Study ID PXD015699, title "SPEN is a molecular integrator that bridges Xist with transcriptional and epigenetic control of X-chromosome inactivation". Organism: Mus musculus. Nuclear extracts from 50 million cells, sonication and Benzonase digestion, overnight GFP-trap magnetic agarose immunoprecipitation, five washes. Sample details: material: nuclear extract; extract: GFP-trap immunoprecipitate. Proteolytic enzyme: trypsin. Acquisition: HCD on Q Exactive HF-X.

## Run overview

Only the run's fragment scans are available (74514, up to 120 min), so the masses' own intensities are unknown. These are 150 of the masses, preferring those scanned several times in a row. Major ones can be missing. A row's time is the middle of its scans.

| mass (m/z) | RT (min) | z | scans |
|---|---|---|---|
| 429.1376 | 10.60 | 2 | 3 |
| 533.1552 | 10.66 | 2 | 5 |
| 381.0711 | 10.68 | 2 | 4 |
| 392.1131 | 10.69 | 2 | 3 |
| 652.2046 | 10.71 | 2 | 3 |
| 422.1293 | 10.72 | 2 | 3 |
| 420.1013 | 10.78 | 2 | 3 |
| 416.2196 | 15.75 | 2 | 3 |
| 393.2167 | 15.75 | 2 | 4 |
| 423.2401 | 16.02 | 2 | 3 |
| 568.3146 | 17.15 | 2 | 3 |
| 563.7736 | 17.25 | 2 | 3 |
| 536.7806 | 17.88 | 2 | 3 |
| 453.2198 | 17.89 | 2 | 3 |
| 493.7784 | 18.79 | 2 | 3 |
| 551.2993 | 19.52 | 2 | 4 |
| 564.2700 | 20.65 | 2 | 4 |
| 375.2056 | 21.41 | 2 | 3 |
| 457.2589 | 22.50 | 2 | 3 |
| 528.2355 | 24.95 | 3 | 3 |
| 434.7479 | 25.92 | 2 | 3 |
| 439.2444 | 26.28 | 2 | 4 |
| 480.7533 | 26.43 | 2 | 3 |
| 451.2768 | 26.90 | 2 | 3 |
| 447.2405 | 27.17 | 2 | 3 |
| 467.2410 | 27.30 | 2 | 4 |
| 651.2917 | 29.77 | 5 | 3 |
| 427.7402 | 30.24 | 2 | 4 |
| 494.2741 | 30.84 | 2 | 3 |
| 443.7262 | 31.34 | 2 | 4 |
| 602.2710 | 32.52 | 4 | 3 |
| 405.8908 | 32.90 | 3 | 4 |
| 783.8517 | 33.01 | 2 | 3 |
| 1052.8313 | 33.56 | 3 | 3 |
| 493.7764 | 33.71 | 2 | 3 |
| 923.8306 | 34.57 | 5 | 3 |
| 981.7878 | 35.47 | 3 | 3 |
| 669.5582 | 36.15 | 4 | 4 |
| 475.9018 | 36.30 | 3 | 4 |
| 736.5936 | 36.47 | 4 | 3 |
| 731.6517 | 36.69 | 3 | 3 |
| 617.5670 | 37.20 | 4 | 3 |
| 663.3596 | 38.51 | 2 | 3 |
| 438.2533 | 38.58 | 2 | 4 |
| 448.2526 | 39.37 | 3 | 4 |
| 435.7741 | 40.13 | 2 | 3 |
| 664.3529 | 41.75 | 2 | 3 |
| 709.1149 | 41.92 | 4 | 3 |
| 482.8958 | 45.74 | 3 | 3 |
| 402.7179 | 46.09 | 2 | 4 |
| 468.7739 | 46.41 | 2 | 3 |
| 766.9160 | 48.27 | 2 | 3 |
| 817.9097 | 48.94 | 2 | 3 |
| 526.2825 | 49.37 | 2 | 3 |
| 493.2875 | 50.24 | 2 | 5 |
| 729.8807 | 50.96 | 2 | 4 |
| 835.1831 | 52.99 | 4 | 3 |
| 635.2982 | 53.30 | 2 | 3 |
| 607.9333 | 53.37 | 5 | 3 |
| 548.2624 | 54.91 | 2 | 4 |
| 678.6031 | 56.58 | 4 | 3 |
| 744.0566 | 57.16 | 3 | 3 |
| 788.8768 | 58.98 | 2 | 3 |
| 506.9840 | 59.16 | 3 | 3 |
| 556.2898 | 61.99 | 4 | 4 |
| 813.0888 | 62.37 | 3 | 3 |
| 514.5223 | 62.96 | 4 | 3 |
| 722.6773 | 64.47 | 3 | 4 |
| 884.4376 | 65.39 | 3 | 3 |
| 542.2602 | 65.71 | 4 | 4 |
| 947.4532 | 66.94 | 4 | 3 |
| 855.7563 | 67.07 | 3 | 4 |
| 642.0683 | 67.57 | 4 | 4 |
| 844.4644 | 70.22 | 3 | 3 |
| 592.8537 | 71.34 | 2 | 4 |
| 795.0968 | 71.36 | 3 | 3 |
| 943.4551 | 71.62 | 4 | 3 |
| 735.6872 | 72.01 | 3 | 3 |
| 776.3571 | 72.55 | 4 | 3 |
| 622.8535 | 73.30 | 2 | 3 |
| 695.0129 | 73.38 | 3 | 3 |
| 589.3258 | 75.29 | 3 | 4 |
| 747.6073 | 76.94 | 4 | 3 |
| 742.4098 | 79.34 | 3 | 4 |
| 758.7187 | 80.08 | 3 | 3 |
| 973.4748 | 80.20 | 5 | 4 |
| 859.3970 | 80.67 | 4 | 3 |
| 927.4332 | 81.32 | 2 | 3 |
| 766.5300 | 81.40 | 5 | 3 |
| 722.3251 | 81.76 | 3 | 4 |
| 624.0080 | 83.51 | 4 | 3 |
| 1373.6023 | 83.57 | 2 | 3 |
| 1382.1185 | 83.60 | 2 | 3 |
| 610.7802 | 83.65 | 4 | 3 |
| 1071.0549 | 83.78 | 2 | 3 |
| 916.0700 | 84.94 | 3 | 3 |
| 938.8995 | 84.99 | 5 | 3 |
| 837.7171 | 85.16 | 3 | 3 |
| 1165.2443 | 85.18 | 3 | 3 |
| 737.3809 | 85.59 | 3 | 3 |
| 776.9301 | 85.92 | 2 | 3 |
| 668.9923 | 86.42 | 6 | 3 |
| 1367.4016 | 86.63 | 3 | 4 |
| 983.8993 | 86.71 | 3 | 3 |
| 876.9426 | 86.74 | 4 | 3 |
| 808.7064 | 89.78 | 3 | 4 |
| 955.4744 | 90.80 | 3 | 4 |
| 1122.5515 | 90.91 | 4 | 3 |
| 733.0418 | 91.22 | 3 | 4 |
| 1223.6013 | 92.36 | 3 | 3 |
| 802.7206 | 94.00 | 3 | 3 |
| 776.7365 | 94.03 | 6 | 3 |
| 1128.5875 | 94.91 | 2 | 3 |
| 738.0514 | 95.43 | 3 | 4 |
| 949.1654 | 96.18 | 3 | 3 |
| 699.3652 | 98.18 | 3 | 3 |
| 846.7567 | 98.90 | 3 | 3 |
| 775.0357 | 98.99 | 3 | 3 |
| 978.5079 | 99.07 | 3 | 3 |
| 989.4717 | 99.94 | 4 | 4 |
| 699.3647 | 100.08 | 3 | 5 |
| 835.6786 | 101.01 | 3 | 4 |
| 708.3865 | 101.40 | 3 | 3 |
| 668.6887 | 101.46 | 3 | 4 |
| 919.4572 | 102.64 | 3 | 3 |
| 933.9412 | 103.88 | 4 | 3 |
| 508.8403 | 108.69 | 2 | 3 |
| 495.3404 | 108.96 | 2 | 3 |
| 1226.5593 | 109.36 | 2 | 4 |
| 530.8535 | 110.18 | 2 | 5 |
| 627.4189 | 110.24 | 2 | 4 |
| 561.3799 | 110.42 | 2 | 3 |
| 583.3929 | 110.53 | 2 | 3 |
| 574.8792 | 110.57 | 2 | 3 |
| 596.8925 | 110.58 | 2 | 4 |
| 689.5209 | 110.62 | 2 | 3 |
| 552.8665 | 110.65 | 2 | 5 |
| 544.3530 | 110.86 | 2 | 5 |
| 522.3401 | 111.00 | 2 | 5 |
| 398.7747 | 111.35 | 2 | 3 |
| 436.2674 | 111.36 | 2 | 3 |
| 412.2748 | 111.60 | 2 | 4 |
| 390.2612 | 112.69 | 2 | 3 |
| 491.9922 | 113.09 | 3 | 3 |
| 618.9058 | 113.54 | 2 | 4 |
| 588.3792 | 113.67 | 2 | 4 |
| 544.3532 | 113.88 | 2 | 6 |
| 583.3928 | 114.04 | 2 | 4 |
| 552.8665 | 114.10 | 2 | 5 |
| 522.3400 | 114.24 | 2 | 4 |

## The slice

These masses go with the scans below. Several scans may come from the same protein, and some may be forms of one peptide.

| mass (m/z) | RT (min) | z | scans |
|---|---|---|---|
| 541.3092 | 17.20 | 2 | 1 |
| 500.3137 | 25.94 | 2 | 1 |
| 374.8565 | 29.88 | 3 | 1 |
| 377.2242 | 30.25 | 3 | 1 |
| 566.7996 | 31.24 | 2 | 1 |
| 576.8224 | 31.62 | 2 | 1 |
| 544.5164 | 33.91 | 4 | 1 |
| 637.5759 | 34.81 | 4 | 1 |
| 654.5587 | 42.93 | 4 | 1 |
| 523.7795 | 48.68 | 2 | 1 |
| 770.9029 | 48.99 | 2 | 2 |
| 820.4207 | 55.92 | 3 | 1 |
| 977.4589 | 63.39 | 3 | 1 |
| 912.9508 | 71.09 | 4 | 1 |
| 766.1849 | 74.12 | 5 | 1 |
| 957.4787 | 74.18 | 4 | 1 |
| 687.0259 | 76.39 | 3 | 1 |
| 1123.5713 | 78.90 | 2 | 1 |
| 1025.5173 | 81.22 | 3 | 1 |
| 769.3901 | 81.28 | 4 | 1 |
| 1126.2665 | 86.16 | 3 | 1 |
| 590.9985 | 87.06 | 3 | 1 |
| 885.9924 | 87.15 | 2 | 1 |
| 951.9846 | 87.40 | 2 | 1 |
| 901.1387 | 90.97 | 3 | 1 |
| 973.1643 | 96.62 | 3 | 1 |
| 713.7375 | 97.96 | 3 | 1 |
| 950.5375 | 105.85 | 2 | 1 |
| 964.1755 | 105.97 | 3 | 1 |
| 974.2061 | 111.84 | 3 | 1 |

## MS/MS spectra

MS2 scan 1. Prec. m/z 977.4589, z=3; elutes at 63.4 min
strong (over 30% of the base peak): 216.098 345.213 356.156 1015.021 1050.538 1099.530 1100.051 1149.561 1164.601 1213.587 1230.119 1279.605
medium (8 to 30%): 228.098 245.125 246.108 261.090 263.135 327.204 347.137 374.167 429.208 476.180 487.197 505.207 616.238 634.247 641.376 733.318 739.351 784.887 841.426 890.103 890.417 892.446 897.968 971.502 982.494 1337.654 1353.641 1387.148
Best match: SASQMEVASFLLSKENQPEDRGT(+79.97)PTK
Reliability: very high
From: Cell division cycle protein 20 homolog (Cdc20, Q9JJ66)
Peaks accounted for: internal SQ = 216.10; b3-H2O = 228.10; b3 = 246.11; internal ME = 261.09; y3-H2O = 327.20; y3 = 345.21; internal SQM = 347.14; b4-H2O = 356.16; b4 = 374.17; internal SQME = 476.18; b5-H2O = 487.20; b5 = 505.21; b6-H2O = 616.24; b6 = 634.25; y6-H3PO4 = 641.38; b7 = 733.32; y6 = 739.35; y14-H3PO4++ = 784.89; y15-H3PO4++ = 841.43; y15++ = 890.42; y16-H3PO4++ = 897.97; y17-H3PO4++ = 971.50; y9-H3PO4 = 982.49; y18-H3PO4++ = 1015.02; y19-H3PO4++ = 1050.54; y19++ = 1099.53; y21-H3PO4++ = 1164.60; y21++ = 1213.59; y22-H3PO4++ = 1230.12; y24-H3PO4++ = 1337.65; y12-H3PO4 = 1353.64

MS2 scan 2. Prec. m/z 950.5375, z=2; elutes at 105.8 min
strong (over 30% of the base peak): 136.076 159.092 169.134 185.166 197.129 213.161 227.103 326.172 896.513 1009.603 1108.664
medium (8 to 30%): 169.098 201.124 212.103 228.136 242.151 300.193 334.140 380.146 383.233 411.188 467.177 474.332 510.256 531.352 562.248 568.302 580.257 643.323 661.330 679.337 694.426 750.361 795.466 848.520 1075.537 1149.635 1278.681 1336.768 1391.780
Best match: VLSTYDIVITTYSLLAK
Reliability: very high
From: Transcription termination factor 2 (Ttf2, Q5NC05)
Peaks accounted for: Y immonium = 136.08; a2 = 185.17; y2-NH3 = 201.12; b2 = 213.16; b3 = 300.19; internal TYD = 380.15; b4-H2O = 383.23; internal STYD = 467.18; y5 = 531.35; b6-H2O = 661.33; b6 = 679.34; y6 = 694.43; y7 = 795.47; y8 = 896.51; y9 = 1009.60; y10 = 1108.66; y12 = 1336.77

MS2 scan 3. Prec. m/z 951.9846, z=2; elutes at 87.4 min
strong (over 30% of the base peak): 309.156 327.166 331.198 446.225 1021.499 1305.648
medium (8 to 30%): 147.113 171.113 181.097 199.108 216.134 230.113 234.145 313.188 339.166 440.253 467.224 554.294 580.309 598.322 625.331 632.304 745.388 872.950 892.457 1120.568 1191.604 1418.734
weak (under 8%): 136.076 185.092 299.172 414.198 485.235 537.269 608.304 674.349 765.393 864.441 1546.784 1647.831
Best match: ASPTQLNAVEFLWDPSK
Reliability: very high
From: Transcription factor CP2-like protein 1 (Tfcp2l1, Q3UNW5)
Peaks accounted for: y1 = 147.11; internal AV = 171.11; internal PT-H2O = 181.10; internal SP = 185.09; internal PT = 199.11; y2-H2O = 216.13; internal TQ = 230.11; y2 = 234.15; internal LNA = 299.17; internal PTQ-H2O = 309.16; y3-H2O = 313.19; internal PTQ = 327.17; y3 = 331.20; b4-H2O = 339.17; internal SPTQ = 414.20; internal PTQL = 440.25; y4 = 446.23; b5-H2O = 467.22; b5 = 485.24; internal PTQLN = 554.29; b6-H2O = 580.31; b6 = 598.32; internal PTQLNA = 625.33; y5 = 632.30; y6 = 745.39; b8-H2O = 765.39; y15++ = 872.95; y7 = 892.46; y8 = 1021.50; y9 = 1120.57; y10 = 1191.60; y11 = 1305.65; y12 = 1418.73; y13 = 1546.78; y14 = 1647.83

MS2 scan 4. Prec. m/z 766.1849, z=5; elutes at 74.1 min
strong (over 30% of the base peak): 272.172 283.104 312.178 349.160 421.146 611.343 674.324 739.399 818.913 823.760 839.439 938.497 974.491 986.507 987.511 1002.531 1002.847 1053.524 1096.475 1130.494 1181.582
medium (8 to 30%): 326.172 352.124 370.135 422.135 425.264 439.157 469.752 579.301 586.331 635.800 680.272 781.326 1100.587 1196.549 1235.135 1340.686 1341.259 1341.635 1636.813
Best match: EGNSSPNHPVEPLPLGSDHLLPSASIQDAQQWLHR
Reliability: high
From: Transcription factor CP2-like protein 1 (Tfcp2l1, Q3UNW5)
Peaks accounted for: b3-H2O = 283.10; y2 = 312.18; internal PVE = 326.17; internal PNH = 349.16; b4-H2O = 370.14; y3 = 425.26; y7++ = 469.75; y4 = 611.34; internal PNHPVE = 674.32; y5 = 739.40; y14++ = 818.91; y22+++ = 823.76; y7 = 938.50; y8 = 1053.52; b11-H2O = 1130.49; y9 = 1181.58; y22++ = 1235.14; y14 = 1636.81

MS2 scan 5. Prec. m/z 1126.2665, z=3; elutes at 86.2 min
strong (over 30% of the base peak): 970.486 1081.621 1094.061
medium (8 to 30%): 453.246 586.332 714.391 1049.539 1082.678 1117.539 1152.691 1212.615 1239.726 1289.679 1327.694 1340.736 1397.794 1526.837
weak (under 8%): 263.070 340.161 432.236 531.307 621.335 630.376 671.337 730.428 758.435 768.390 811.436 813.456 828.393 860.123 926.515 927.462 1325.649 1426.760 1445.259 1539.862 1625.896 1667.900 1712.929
Best match: EIPTTKQEGEVPGANLSVEGTSAPLLQVVWAR
Reliability: high
From: Transcription termination factor 2 (Ttf2, Q5NC05)
Peaks accounted for: internal PGAN = 340.16; y3 = 432.24; internal PGANL = 453.25; y4 = 531.31; y5 = 630.38; y6 = 758.44; y15++ = 813.46; y10 = 1152.69; b11 = 1212.62; y11 = 1239.73; y13 = 1397.79; y14 = 1526.84; y15 = 1625.90; y16 = 1712.93

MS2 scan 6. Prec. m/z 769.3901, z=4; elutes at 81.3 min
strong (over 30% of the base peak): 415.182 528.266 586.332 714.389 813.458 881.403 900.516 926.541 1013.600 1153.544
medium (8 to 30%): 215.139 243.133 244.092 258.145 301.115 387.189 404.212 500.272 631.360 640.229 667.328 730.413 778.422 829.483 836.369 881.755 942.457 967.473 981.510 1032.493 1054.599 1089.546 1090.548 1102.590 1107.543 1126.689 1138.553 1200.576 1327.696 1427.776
Best match: TGSPLDHLPIAPSNLPMPEGNSAFTQQVR
Reliability: low
From: Mediator of RNA polymerase II transcription subunit 12 (Med12, A2AGH6), if the peptide is right
Peaks accounted for: y12++ = 667.33; y6 = 778.42; y10-H2O = 1089.55; y10-H2O iso1 = 1090.55; b11 = 1102.59

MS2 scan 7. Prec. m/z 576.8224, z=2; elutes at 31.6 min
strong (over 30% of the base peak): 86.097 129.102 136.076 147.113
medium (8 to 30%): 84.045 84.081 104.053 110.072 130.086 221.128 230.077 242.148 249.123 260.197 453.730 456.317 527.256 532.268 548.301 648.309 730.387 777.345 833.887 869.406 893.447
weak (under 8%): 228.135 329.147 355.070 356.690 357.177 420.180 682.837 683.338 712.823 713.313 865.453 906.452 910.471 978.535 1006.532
Best match: SRSALQSYLK
Reliability: high
From: Transcription termination factor 2 (Ttf2, Q5NC05)
Peaks accounted for: Q-NH3 immonium = 84.05; K-NH3 immonium = 84.08; L/I immonium = 86.10; y1-H2O = 129.10; y1-NH3 = 130.09; Y immonium = 136.08; y1 = 147.11; internal LQ = 242.15; y2 = 260.20; b7-H2O++ = 356.69; b7 = 730.39; a8 = 865.45; b8 = 893.45; a9 = 978.54; b9 = 1006.53

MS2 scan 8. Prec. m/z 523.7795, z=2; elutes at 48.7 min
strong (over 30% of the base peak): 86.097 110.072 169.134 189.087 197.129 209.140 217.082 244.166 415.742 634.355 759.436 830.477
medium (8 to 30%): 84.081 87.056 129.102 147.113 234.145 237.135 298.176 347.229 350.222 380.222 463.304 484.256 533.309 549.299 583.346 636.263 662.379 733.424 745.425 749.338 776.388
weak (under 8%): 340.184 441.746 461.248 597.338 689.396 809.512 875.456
Best match: SEPVTWLSK
Reliability: very high
From: Transcription termination factor 2 (Ttf2, Q5NC05)
Peaks accounted for: K-NH3 immonium = 84.08; L/I immonium = 86.10; y1-H2O = 129.10; y1 = 147.11; internal PV-CO = 169.13; a2 = 189.09; internal PV = 197.13; b2 = 217.08; y2 = 234.15; internal PVT = 298.18; y3 = 347.23; y7++ = 415.74; internal PVTW = 484.26; y4 = 533.31; internal PVTWL = 597.34; y5 = 634.36; y6 = 733.42; y7 = 830.48

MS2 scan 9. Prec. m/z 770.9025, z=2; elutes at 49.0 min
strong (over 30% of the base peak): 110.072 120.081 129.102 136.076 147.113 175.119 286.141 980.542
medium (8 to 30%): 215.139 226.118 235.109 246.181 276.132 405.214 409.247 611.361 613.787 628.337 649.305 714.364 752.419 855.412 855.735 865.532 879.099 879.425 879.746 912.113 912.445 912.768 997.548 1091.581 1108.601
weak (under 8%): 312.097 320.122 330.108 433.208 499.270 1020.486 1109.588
Best match: LGDFQDLNTKYVK
Reliability: very high
From: Transcription factor CP2-like protein 1 (Tfcp2l1, Q3UNW5)
Peaks accounted for: F immonium = 120.08; y1-H2O = 129.10; Y immonium = 136.08; y1 = 147.11; y2 = 246.18; b3 = 286.14; internal GDF = 320.12; a4 = 405.21; y3 = 409.25; b4 = 433.21; y10++ = 628.34; y12++ = 714.36; y8 = 980.54; y9-NH3 = 1091.58; y9 = 1108.60

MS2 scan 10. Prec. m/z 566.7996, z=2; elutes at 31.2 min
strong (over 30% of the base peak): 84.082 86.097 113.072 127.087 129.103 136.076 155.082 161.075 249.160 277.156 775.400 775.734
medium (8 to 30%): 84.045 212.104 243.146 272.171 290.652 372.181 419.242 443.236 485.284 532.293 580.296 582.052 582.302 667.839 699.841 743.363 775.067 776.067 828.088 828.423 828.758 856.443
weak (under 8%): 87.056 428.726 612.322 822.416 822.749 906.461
Best match: IYLYHGPNR
Reliability: very high
From: Transcription termination factor 2 (Ttf2, Q5NC05)
Peaks accounted for: L/I immonium = 86.10; N immonium = 87.06; Y immonium = 136.08; a2 = 249.16; b2 = 277.16; y5++ = 290.65; y6++ = 372.18; y7++ = 428.73; y4 = 443.24; y5 = 580.30; y6 = 743.36; y7 = 856.44

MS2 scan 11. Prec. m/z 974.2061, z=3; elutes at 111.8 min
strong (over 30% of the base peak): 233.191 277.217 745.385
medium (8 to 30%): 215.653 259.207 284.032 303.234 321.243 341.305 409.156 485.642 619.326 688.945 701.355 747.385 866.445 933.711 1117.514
Best match: not identified

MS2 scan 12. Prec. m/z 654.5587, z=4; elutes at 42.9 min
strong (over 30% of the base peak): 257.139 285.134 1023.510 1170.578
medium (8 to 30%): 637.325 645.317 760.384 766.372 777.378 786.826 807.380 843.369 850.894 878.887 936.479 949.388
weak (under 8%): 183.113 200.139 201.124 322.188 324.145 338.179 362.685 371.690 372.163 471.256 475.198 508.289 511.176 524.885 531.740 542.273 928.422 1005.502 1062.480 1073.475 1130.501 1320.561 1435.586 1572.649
Best match: QKHCLCSNRDCFHLAEPPYPTR
Reliability: low
From: Anthrax toxin receptor-like (Antxrl, Q8BVM2), if the peptide is right
Peaks accounted for: b13+++ = 524.89; b13++ = 786.83; b14++ = 843.37; b15++ = 878.89; b12 = 1435.59; b13 = 1572.65

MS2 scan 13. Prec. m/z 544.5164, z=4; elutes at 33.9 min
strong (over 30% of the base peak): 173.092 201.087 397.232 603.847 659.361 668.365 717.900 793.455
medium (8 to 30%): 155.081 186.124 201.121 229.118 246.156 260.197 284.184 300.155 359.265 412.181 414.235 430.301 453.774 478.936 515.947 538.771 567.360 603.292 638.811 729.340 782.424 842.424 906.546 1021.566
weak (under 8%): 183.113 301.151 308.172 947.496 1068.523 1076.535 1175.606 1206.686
Best match: none found

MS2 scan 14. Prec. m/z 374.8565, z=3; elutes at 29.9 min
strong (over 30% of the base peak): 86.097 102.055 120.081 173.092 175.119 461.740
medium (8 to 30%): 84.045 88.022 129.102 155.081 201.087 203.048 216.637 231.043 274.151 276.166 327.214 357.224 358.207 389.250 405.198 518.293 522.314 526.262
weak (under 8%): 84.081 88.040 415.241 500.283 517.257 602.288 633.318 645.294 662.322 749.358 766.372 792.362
Best match: AELFDDTRR
Reliability: very high
From: Transcription termination factor 2 (Ttf2, Q5NC05)
Peaks accounted for: E-H2O immonium = 84.05; L/I immonium = 86.10; D immonium = 88.04; E immonium = 102.06; F immonium = 120.08; a2 = 173.09; y1 = 175.12; b2 = 201.09; y3++ = 216.64; y4++ = 274.15; y6++ = 405.20; y3-NH3 = 415.24; y7++ = 461.74; y8-H2O++ = 517.26; y8++ = 526.26; y5-NH3 = 645.29; y5 = 662.32; y6-NH3 = 792.36

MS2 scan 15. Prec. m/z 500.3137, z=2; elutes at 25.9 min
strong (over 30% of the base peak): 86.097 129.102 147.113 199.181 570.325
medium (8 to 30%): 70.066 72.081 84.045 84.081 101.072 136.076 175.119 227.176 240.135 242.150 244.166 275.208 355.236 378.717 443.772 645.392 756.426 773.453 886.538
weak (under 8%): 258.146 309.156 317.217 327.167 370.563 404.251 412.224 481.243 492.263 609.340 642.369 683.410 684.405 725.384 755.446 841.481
Best match: ILQLQEKK
Reliability: very high
From: Transcription termination factor 2 (Ttf2, Q5NC05)
Peaks accounted for: E-H2O immonium = 84.05; K-NH3 immonium = 84.08; L/I immonium = 86.10; Q immonium = 101.07; y1-H2O = 129.10; y1 = 147.11; a2 = 199.18; b2 = 227.18; internal LQ = 242.15; y4-NH3++ = 258.15; y2 = 275.21; b3 = 355.24; y6-NH3++ = 378.72; y3 = 404.25; y7++ = 443.77; y5 = 645.39; y6-H2O = 755.45; y6-NH3 = 756.43; y6 = 773.45; y7 = 886.54

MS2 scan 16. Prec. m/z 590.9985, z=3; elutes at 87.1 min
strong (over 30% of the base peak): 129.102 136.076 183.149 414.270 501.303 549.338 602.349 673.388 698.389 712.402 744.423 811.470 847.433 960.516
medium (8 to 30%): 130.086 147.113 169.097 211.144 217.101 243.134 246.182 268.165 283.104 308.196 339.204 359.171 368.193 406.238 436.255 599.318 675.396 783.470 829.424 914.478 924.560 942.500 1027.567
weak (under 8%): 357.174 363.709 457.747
Best match: LPPLQYVLCAATSPAVK
Reliability: very high
From: Transcription factor CP2-like protein 1 (Tfcp2l1, Q3UNW5)
Peaks accounted for: y1-H2O = 129.10; y1-NH3 = 130.09; Y immonium = 136.08; y1 = 147.11; internal PA = 169.10; a2 = 183.15; b2 = 211.14; internal LC = 217.10; y2 = 246.18; internal PAV = 268.17; b3 = 308.20; internal PLQ = 339.20; internal ATSP = 357.17; y8-H2O++ = 363.71; y4 = 414.27; internal PPLQ = 436.26; y5 = 501.30; b5 = 549.34; internal PPLQY = 599.32; y6 = 602.35; y7 = 673.39; internal PPLQYV = 698.39; b6 = 712.40; y8 = 744.42; b7 = 811.47; y9-H2O = 829.42; y9 = 847.43; b8 = 924.56; y10-H2O = 942.50; y10 = 960.52; b9 = 1027.57

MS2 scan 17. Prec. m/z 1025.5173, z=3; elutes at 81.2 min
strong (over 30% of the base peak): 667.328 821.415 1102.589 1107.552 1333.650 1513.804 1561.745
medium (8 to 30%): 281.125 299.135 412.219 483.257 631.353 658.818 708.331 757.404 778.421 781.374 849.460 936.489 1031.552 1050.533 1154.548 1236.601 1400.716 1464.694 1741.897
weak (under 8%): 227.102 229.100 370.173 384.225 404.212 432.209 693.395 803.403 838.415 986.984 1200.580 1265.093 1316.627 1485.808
Best match: TGSPLDHLPIAPSNLPMPEGNSAFTQQVR
Reliability: very high
From: Mediator of RNA polymerase II transcription subunit 12 (Med12, A2AGH6)
Peaks accounted for: internal PE = 227.10; internal PM = 229.10; internal PSN-H2O = 281.13; internal PSN = 299.14; internal APSN = 370.17; internal PSNL = 412.22; y5 = 631.35; y12-NH3++ = 658.82; y12++ = 667.33; b7 = 708.33; b15++ = 757.40; y6 = 778.42; y14++ = 781.37; b8-H2O = 803.40; b8 = 821.42; y7 = 849.46; y8 = 936.49; y18++ = 986.98; b10 = 1031.55; y9 = 1050.53; b11 = 1102.59; y10 = 1107.55; y11 = 1236.60; y12-NH3 = 1316.63; y12 = 1333.65; b14 = 1400.72; y13 = 1464.69; a15 = 1485.81; b15 = 1513.80; y14 = 1561.75; b17 = 1741.90

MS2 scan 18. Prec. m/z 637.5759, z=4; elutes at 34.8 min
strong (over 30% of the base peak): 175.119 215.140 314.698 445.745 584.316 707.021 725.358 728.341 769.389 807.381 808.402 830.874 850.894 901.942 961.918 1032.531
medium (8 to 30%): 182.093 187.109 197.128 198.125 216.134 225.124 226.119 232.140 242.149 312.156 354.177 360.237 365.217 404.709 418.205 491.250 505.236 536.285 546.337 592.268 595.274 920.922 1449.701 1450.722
Best match: ELSVTSKPQQPSESQLHSPSQPR
Reliability: high
From: Transcription termination factor 2 (Ttf2, Q5NC05)
Peaks accounted for: y1 = 175.12; internal SV = 187.11; internal PQ-CO = 198.13; a2 = 215.14; internal SK = 216.13; b2-H2O = 225.12; internal PQ = 226.12; internal QL = 242.15; b3-H2O = 312.16; internal PQQ = 354.18; y7++ = 404.71; y5 = 584.32; y19+++ = 707.02; y13++ = 725.36; y7 = 808.40; y16++ = 901.94; y9-NH3 = 1032.53; y13 = 1449.70

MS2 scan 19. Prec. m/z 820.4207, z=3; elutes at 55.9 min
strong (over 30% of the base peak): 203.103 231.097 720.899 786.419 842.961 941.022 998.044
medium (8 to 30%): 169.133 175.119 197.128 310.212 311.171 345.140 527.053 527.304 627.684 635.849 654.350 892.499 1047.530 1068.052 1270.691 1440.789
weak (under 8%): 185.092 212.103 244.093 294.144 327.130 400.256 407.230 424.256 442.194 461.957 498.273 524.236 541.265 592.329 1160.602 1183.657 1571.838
Best match: no peptide assigned

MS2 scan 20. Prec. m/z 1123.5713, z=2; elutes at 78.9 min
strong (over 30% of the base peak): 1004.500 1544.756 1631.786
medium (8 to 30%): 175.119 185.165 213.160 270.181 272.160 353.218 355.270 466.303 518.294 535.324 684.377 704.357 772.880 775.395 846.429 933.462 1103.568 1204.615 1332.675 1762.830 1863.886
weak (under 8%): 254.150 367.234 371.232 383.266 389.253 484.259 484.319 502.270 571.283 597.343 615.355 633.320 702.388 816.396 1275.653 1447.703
Best match: VLGLTMSPDGATVASAAADETLR
Reliability: very high
From: Cell division cycle protein 20 homolog (Cdc20, Q9JJ66)
Peaks accounted for: y1 = 175.12; a2 = 185.17; b2 = 213.16; internal GLT-H2O = 254.15; b3 = 270.18; internal GLT = 272.16; a4 = 355.27; b4 = 383.27; y3 = 389.25; b5-H2O = 466.30; y4 = 518.29; b6-H2O = 597.34; b6 = 615.36; y5 = 633.32; b7-H2O = 684.38; b7 = 702.39; y6 = 704.36; y16++ = 772.88; y7 = 775.40; y17++ = 816.40; y8 = 846.43; y9 = 933.46; y10 = 1004.50; y11 = 1103.57; y12 = 1204.62; y13 = 1275.65; y14 = 1332.68; y15 = 1447.70; y16 = 1544.76; y17 = 1631.79; y18 = 1762.83; y19 = 1863.89

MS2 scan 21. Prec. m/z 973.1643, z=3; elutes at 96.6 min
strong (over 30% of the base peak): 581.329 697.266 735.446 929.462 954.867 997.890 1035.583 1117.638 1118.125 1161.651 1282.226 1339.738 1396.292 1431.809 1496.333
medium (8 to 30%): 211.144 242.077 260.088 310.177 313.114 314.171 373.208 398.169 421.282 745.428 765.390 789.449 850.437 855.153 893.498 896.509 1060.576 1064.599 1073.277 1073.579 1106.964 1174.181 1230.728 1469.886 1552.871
Best match: AYYLEPLPLPPEDEEPPAPALLEPEK
Reliability: high
From: Mediator of RNA polymerase II transcription subunit 12 (Med12, A2AGH6)
Peaks accounted for: y3 = 373.21; b3 = 398.17; internal PLPL = 421.28; y11++ = 581.33; internal PPEDEE = 697.27; b7 = 850.44; y8 = 896.51; y17++ = 929.46; b9 = 1060.58; y10 = 1064.60; y11 = 1161.65

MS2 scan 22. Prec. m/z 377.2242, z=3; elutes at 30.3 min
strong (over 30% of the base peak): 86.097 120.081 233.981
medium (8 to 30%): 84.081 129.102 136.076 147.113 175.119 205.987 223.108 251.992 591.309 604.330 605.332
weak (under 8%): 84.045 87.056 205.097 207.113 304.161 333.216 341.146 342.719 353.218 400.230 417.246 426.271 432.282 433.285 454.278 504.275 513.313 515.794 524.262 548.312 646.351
Best match: TKPVLSSLER
Reliability: very high
From: Mediator of RNA polymerase II transcription subunit 12 (Med12, A2AGH6)
Peaks accounted for: E-H2O immonium = 84.05; K-NH3 immonium = 84.08; L/I immonium = 86.10; y1 = 175.12; y2 = 304.16; y3 = 417.25; b4 = 426.27; y4 = 504.28; y5 = 591.31

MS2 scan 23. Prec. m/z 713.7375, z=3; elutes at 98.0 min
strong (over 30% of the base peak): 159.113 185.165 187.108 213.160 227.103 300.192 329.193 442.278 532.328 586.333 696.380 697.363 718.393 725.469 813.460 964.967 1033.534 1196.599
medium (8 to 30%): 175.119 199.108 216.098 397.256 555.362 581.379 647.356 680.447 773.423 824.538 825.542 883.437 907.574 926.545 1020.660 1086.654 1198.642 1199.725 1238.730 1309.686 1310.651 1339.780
Best match: SVIVSQWTSMLQVVALHLK
Reliability: very high
From: Transcription termination factor 2 (Ttf2, Q5NC05)
Peaks accounted for: a2 = 159.11; b2 = 187.11; b3 = 300.19; y3 = 397.26; y5 = 581.38; y6 = 680.45; y8 = 907.57; y9 = 1020.66; y11 = 1238.73; y12 = 1339.78
Probably co-isolated: VLYFGDHLYSDLADLMLR, charge 3, m/z 714.36; its peaks: y1 = 175.12; b2 = 213.16; y4 = 532.33; y5 = 647.36; y6 = 718.39; y9 = 1033.53; y10 = 1196.60; y11 = 1309.69

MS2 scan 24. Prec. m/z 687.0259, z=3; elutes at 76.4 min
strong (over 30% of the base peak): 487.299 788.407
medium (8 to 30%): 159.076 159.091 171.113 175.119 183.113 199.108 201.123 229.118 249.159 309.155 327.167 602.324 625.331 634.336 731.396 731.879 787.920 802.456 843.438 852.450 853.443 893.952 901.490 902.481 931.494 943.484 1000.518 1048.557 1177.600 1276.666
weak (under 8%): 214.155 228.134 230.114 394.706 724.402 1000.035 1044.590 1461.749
Against scan 3, this peptide measures about 156.10 Da heavier. Shifted by that mass: that scan's y3 to 487.30 (y4 here), y4 to 602.32 (y5 here), y5 to 788.41 (y6 here), y6 to 901.49 (y7 here), y7 to 1048.56 (y8 here).
Best match: ASPTQLNAVEFLWDPSKR
Reliability: very high
From: Transcription factor CP2-like protein 1 (Tfcp2l1, Q3UNW5)
Peaks accounted for: b2 = 159.08; W immonium = 159.09; internal AV = 171.11; y1 = 175.12; internal PT = 199.11; internal VE-CO = 201.12; a3 = 228.13; internal VE = 229.12; internal TQ = 230.11; internal PTQ-H2O = 309.16; internal PTQ = 327.17; y6++ = 394.71; y4 = 487.30; y5 = 602.32; internal PTQLNA = 625.33; y16+++ = 634.34; y13++ = 787.92; y6 = 788.41; y14-NH3++ = 843.44; y15-NH3++ = 893.95; y7 = 901.49; y15++ = 902.48; y8 = 1048.56; y9 = 1177.60; y10 = 1276.67; y12 = 1461.75

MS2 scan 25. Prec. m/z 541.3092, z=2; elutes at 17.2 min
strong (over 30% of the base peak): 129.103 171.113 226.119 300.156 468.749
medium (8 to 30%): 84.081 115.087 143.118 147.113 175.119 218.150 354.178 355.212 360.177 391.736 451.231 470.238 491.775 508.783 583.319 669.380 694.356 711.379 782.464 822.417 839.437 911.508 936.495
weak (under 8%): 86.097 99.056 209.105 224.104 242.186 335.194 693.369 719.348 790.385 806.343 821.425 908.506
Best match: VAELKGHTAR
Reliability: very high
From: Cell division cycle protein 20 homolog (Cdc20, Q9JJ66)
Peaks accounted for: K-NH3 immonium = 84.08; L/I immonium = 86.10; a2 = 143.12; b2 = 171.11; y1 = 175.12; b3 = 300.16; y6++ = 335.19; y7++ = 391.74; y9++ = 491.78; y6 = 669.38; y7 = 782.46; y8 = 911.51
Probably co-isolated: GSPQQIDHAK, charge 2, m/z 540.78; its peaks: y1 = 147.11; y2 = 218.15; y3 = 355.21; y4 = 470.24; y5 = 583.32; y6 = 711.38; y7 = 839.44; y8 = 936.50

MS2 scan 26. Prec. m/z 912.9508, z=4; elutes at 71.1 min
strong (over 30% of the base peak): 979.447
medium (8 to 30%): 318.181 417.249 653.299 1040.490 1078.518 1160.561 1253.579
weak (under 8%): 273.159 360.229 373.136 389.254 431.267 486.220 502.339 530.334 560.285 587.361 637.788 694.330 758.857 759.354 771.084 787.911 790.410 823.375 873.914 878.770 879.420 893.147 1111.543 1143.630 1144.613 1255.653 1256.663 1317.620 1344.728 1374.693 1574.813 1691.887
Best match: AVFVLGDAELKGSGFTVPGGTEELPEEEGGGGSSGRR
Reliability: high
From: Mediator of RNA polymerase II transcription subunit 12 (Med12, A2AGH6)
Peaks accounted for: b3 = 318.18; internal FVL = 360.23; internal GDAE = 373.14; a4 = 389.25; b4 = 417.25; a5 = 502.34; b5 = 530.33; b6 = 587.36; y13++ = 637.79; y20+++ = 653.30; y14++ = 694.33; y15++ = 758.86; y15++ iso1 = 759.35; b16-H2O++ = 787.91; y16++ = 823.38; y20++ = 979.45; y32+++ = 1040.49; b11 = 1143.63; y26++ = 1253.58; y27++ = 1317.62; b14 = 1344.73; b16-H2O = 1574.81; b17 = 1691.89

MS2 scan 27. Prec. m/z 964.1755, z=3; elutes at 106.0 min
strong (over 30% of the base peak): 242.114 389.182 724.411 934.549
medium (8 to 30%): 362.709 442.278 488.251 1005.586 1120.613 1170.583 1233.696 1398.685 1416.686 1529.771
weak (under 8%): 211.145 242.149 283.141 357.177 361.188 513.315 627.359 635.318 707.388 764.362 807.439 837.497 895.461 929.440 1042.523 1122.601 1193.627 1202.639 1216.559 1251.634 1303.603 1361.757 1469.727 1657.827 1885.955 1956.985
Best match: (+42.01)-AQFVFESDLHSLLQLDAPIPNAPVAR
Reliability: very high
From: Cell division cycle protein 20 homolog (Cdc20, Q9JJ66)
Peaks accounted for: internal PI = 211.15; b2 = 242.11; internal LQ = 242.15; internal PNA = 283.14; internal QLD = 357.18; a3 = 361.19; y7++ = 362.71; b3 = 389.18; y4 = 442.28; b4 = 488.25; y5 = 513.32; y6 = 627.36; b5 = 635.32; y7-NH3 = 707.39; y7 = 724.41; b6 = 764.36; y8 = 837.50; y9 = 934.55; y10 = 1005.59; y11 = 1120.61; y22-NH3++ = 1193.63; b10 = 1216.56; y12 = 1233.70; b11 = 1303.60; y13 = 1361.76; b12 = 1416.69; b13 = 1529.77; b14 = 1657.83; b17 = 1956.99

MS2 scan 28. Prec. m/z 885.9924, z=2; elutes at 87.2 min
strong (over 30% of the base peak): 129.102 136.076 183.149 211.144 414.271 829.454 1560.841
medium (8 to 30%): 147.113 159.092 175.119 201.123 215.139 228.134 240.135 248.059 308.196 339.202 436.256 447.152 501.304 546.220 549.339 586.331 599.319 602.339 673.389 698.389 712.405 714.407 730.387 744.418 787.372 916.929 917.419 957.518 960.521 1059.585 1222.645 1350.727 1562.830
The same neutral mass as scan 16, in a different charge state and at about the same time. Recurring here: scan 16's b5, b6, y1, y4, y5, y7, y8 and y10.
Best match: LPPLQYVLCAATSPAVK
Reliability: very high
From: Transcription factor CP2-like protein 1 (Tfcp2l1, Q3UNW5)
Peaks accounted for: y1-H2O = 129.10; Y immonium = 136.08; y1 = 147.11; a2 = 183.15; b2 = 211.14; b3 = 308.20; internal PLQ = 339.20; y4 = 414.27; internal PPLQ = 436.26; y5 = 501.30; b5 = 549.34; internal PPLQY = 599.32; y7 = 673.39; internal PPLQYV = 698.39; b6 = 712.41; y8 = 744.42; y16++ = 829.45; y10 = 960.52; y11 = 1059.59; y12 = 1222.65; y13 = 1350.73; y15 = 1560.84

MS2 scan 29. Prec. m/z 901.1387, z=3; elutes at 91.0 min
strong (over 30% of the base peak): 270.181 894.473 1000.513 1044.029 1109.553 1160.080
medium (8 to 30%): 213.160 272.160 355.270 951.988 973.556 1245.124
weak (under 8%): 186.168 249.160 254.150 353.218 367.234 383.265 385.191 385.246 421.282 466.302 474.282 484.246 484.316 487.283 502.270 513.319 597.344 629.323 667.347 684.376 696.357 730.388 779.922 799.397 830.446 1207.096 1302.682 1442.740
Against scan 20, this peptide measures about 455.27 Da heavier. Shared peaks include scan 20's b2, b3 and b4. Moved by the same mass, divided by the ion's charge: that scan's y4 to 973.56 (y7 here), y16++ to 1000.51 (y19++ here), y17++ to 1044.03 (y20++ here).
Best match: VLGLTMSPDGATVASAAADETLRLWR
Reliability: very high
From: Cell division cycle protein 20 homolog (Cdc20, Q9JJ66)
Peaks accounted for: b2 = 213.16; internal GLT-H2O = 254.15; b3 = 270.18; internal GLT = 272.16; a4 = 355.27; b4 = 383.27; internal LGLT = 385.25; b5-H2O = 466.30; y3 = 474.28; b5 = 484.32; y7++ = 487.28; b6-H2O = 597.34; b7-H2O = 684.38; y13++ = 730.39; y14++ = 779.92; y15++ = 830.45; y17++ = 894.47; y18++ = 951.99; y7 = 973.56; y19++ = 1000.51; y20++ = 1044.03; y21++ = 1109.55; y22++ = 1160.08; y24++ = 1245.12; y13-NH3 = 1442.74

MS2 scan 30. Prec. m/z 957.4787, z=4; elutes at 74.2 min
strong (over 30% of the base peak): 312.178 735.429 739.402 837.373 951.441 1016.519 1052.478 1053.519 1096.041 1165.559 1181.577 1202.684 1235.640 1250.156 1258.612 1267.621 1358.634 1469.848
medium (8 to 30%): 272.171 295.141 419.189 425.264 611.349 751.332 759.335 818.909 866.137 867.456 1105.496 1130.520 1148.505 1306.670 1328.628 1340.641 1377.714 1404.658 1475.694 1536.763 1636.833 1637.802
The same neutral mass as scan 4, in a different charge state and at about the same time. Recurring here: scan 4's y2, y3, y4, y5, y8, y9, y14 and y14++.
Best match: EGNSSPNHPVEPLPLGSDHLLPSASIQDAQQWLHR
Reliability: high
From: Transcription factor CP2-like protein 1 (Tfcp2l1, Q3UNW5)
Peaks accounted for: y2 = 312.18; y3 = 425.26; y4 = 611.35; y5 = 739.40; y14++ = 818.91; y6 = 867.46; y8 = 1053.52; b21++ = 1096.04; b11 = 1148.51; y9 = 1181.58; b25-NH3++ = 1258.61; b13-H2O = 1340.64; b13 = 1358.63; y14 = 1636.83

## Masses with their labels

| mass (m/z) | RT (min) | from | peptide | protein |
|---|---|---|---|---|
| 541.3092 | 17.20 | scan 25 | VAELKGHTAR | Cdc20 |
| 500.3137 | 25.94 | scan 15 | ILQLQEKK | Ttf2 |
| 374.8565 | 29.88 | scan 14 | AELFDDTRR | Ttf2 |
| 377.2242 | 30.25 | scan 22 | TKPVLSSLER | Med12 |
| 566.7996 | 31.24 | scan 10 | IYLYHGPNR | Ttf2 |
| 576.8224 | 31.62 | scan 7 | SRSALQSYLK | Ttf2 |
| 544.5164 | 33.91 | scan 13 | not assigned | - |
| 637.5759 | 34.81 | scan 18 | ELSVTSKPQQPSESQLHSPSQPR | Ttf2 |
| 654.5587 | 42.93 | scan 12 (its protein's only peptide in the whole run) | QKHCLCSNRDCFHLAEPPYPTR (uncertain) | Antxrl, if the peptide is right (rests on one peptide) |
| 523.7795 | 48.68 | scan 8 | SEPVTWLSK | Ttf2 |
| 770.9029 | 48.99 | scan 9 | LGDFQDLNTKYVK | Tfcp2l1 |
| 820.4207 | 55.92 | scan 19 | not assigned | - |
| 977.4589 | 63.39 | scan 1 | SASQMEVASFLLSKENQPEDRGT(+79.97)PTK | Cdc20 |
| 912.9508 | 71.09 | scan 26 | AVFVLGDAELKGSGFTVPGGTEELPEEEGGGGSSGRR | Med12 |
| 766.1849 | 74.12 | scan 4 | EGNSSPNHPVEPLPLGSDHLLPSASIQDAQQWLHR | Tfcp2l1 |
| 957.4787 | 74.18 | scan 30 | EGNSSPNHPVEPLPLGSDHLLPSASIQDAQQWLHR | Tfcp2l1 |
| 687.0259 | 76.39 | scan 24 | ASPTQLNAVEFLWDPSKR | Tfcp2l1 |
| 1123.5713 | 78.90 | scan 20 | VLGLTMSPDGATVASAAADETLR | Cdc20 |
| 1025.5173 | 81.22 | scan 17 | TGSPLDHLPIAPSNLPMPEGNSAFTQQVR | Med12 |
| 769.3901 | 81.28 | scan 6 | TGSPLDHLPIAPSNLPMPEGNSAFTQQVR (uncertain) | Med12, if the peptide is right |
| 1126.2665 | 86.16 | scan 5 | EIPTTKQEGEVPGANLSVEGTSAPLLQVVWAR | Ttf2 |
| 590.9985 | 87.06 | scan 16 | LPPLQYVLCAATSPAVK | Tfcp2l1 |
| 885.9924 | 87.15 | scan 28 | LPPLQYVLCAATSPAVK | Tfcp2l1 |
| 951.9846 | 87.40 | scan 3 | ASPTQLNAVEFLWDPSK | Tfcp2l1 |
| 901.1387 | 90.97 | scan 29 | VLGLTMSPDGATVASAAADETLRLWR | Cdc20 |
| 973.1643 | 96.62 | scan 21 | AYYLEPLPLPPEDEEPPAPALLEPEK | Med12 |
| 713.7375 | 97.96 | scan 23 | SVIVSQWTSMLQVVALHLK | Ttf2 |
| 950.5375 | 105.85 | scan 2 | VLSTYDIVITTYSLLAK | Ttf2 |
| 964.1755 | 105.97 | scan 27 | (+42.01)-AQFVFESDLHSLLQLDAPIPNAPVAR | Cdc20 |
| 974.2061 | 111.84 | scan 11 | not assigned | - |

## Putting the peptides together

- Scans 1, 20, 25, 27 and 29: 5 peptides of Cell division cycle protein 20 homolog (Cdc20, Q9JJ66). These scans cover residues 2-27, 84-109 and 436-471 of its 499 residues.
- Scans 2, 5, 7, 8, 10, 14, 15, 18 and 23: 9 peptides of Transcription termination factor 2 (Ttf2, Q5NC05). These scans cover residues 102-124, 601-609, 647-655, 661-709, 838-847, 957-965, 988-1006 and 1102-1109 of its 1138 residues.
- Scans 3, 4, 9, 16, 24, 28 and 30: 5 peptides of Transcription factor CP2-like protein 1 (Tfcp2l1, Q3UNW5). These scans cover residues 44-60, 85-97, 145-162 and 286-320 of its 479 residues.
- Scans 17, 21, 22 and 26: 4 peptides of Mediator of RNA polymerase II transcription subunit 12 (Med12, A2AGH6). These scans cover residues 391-419, 1227-1263, 1414-1423 and 1738-1763 of its 2190 residues. Scan 6 may belong here too.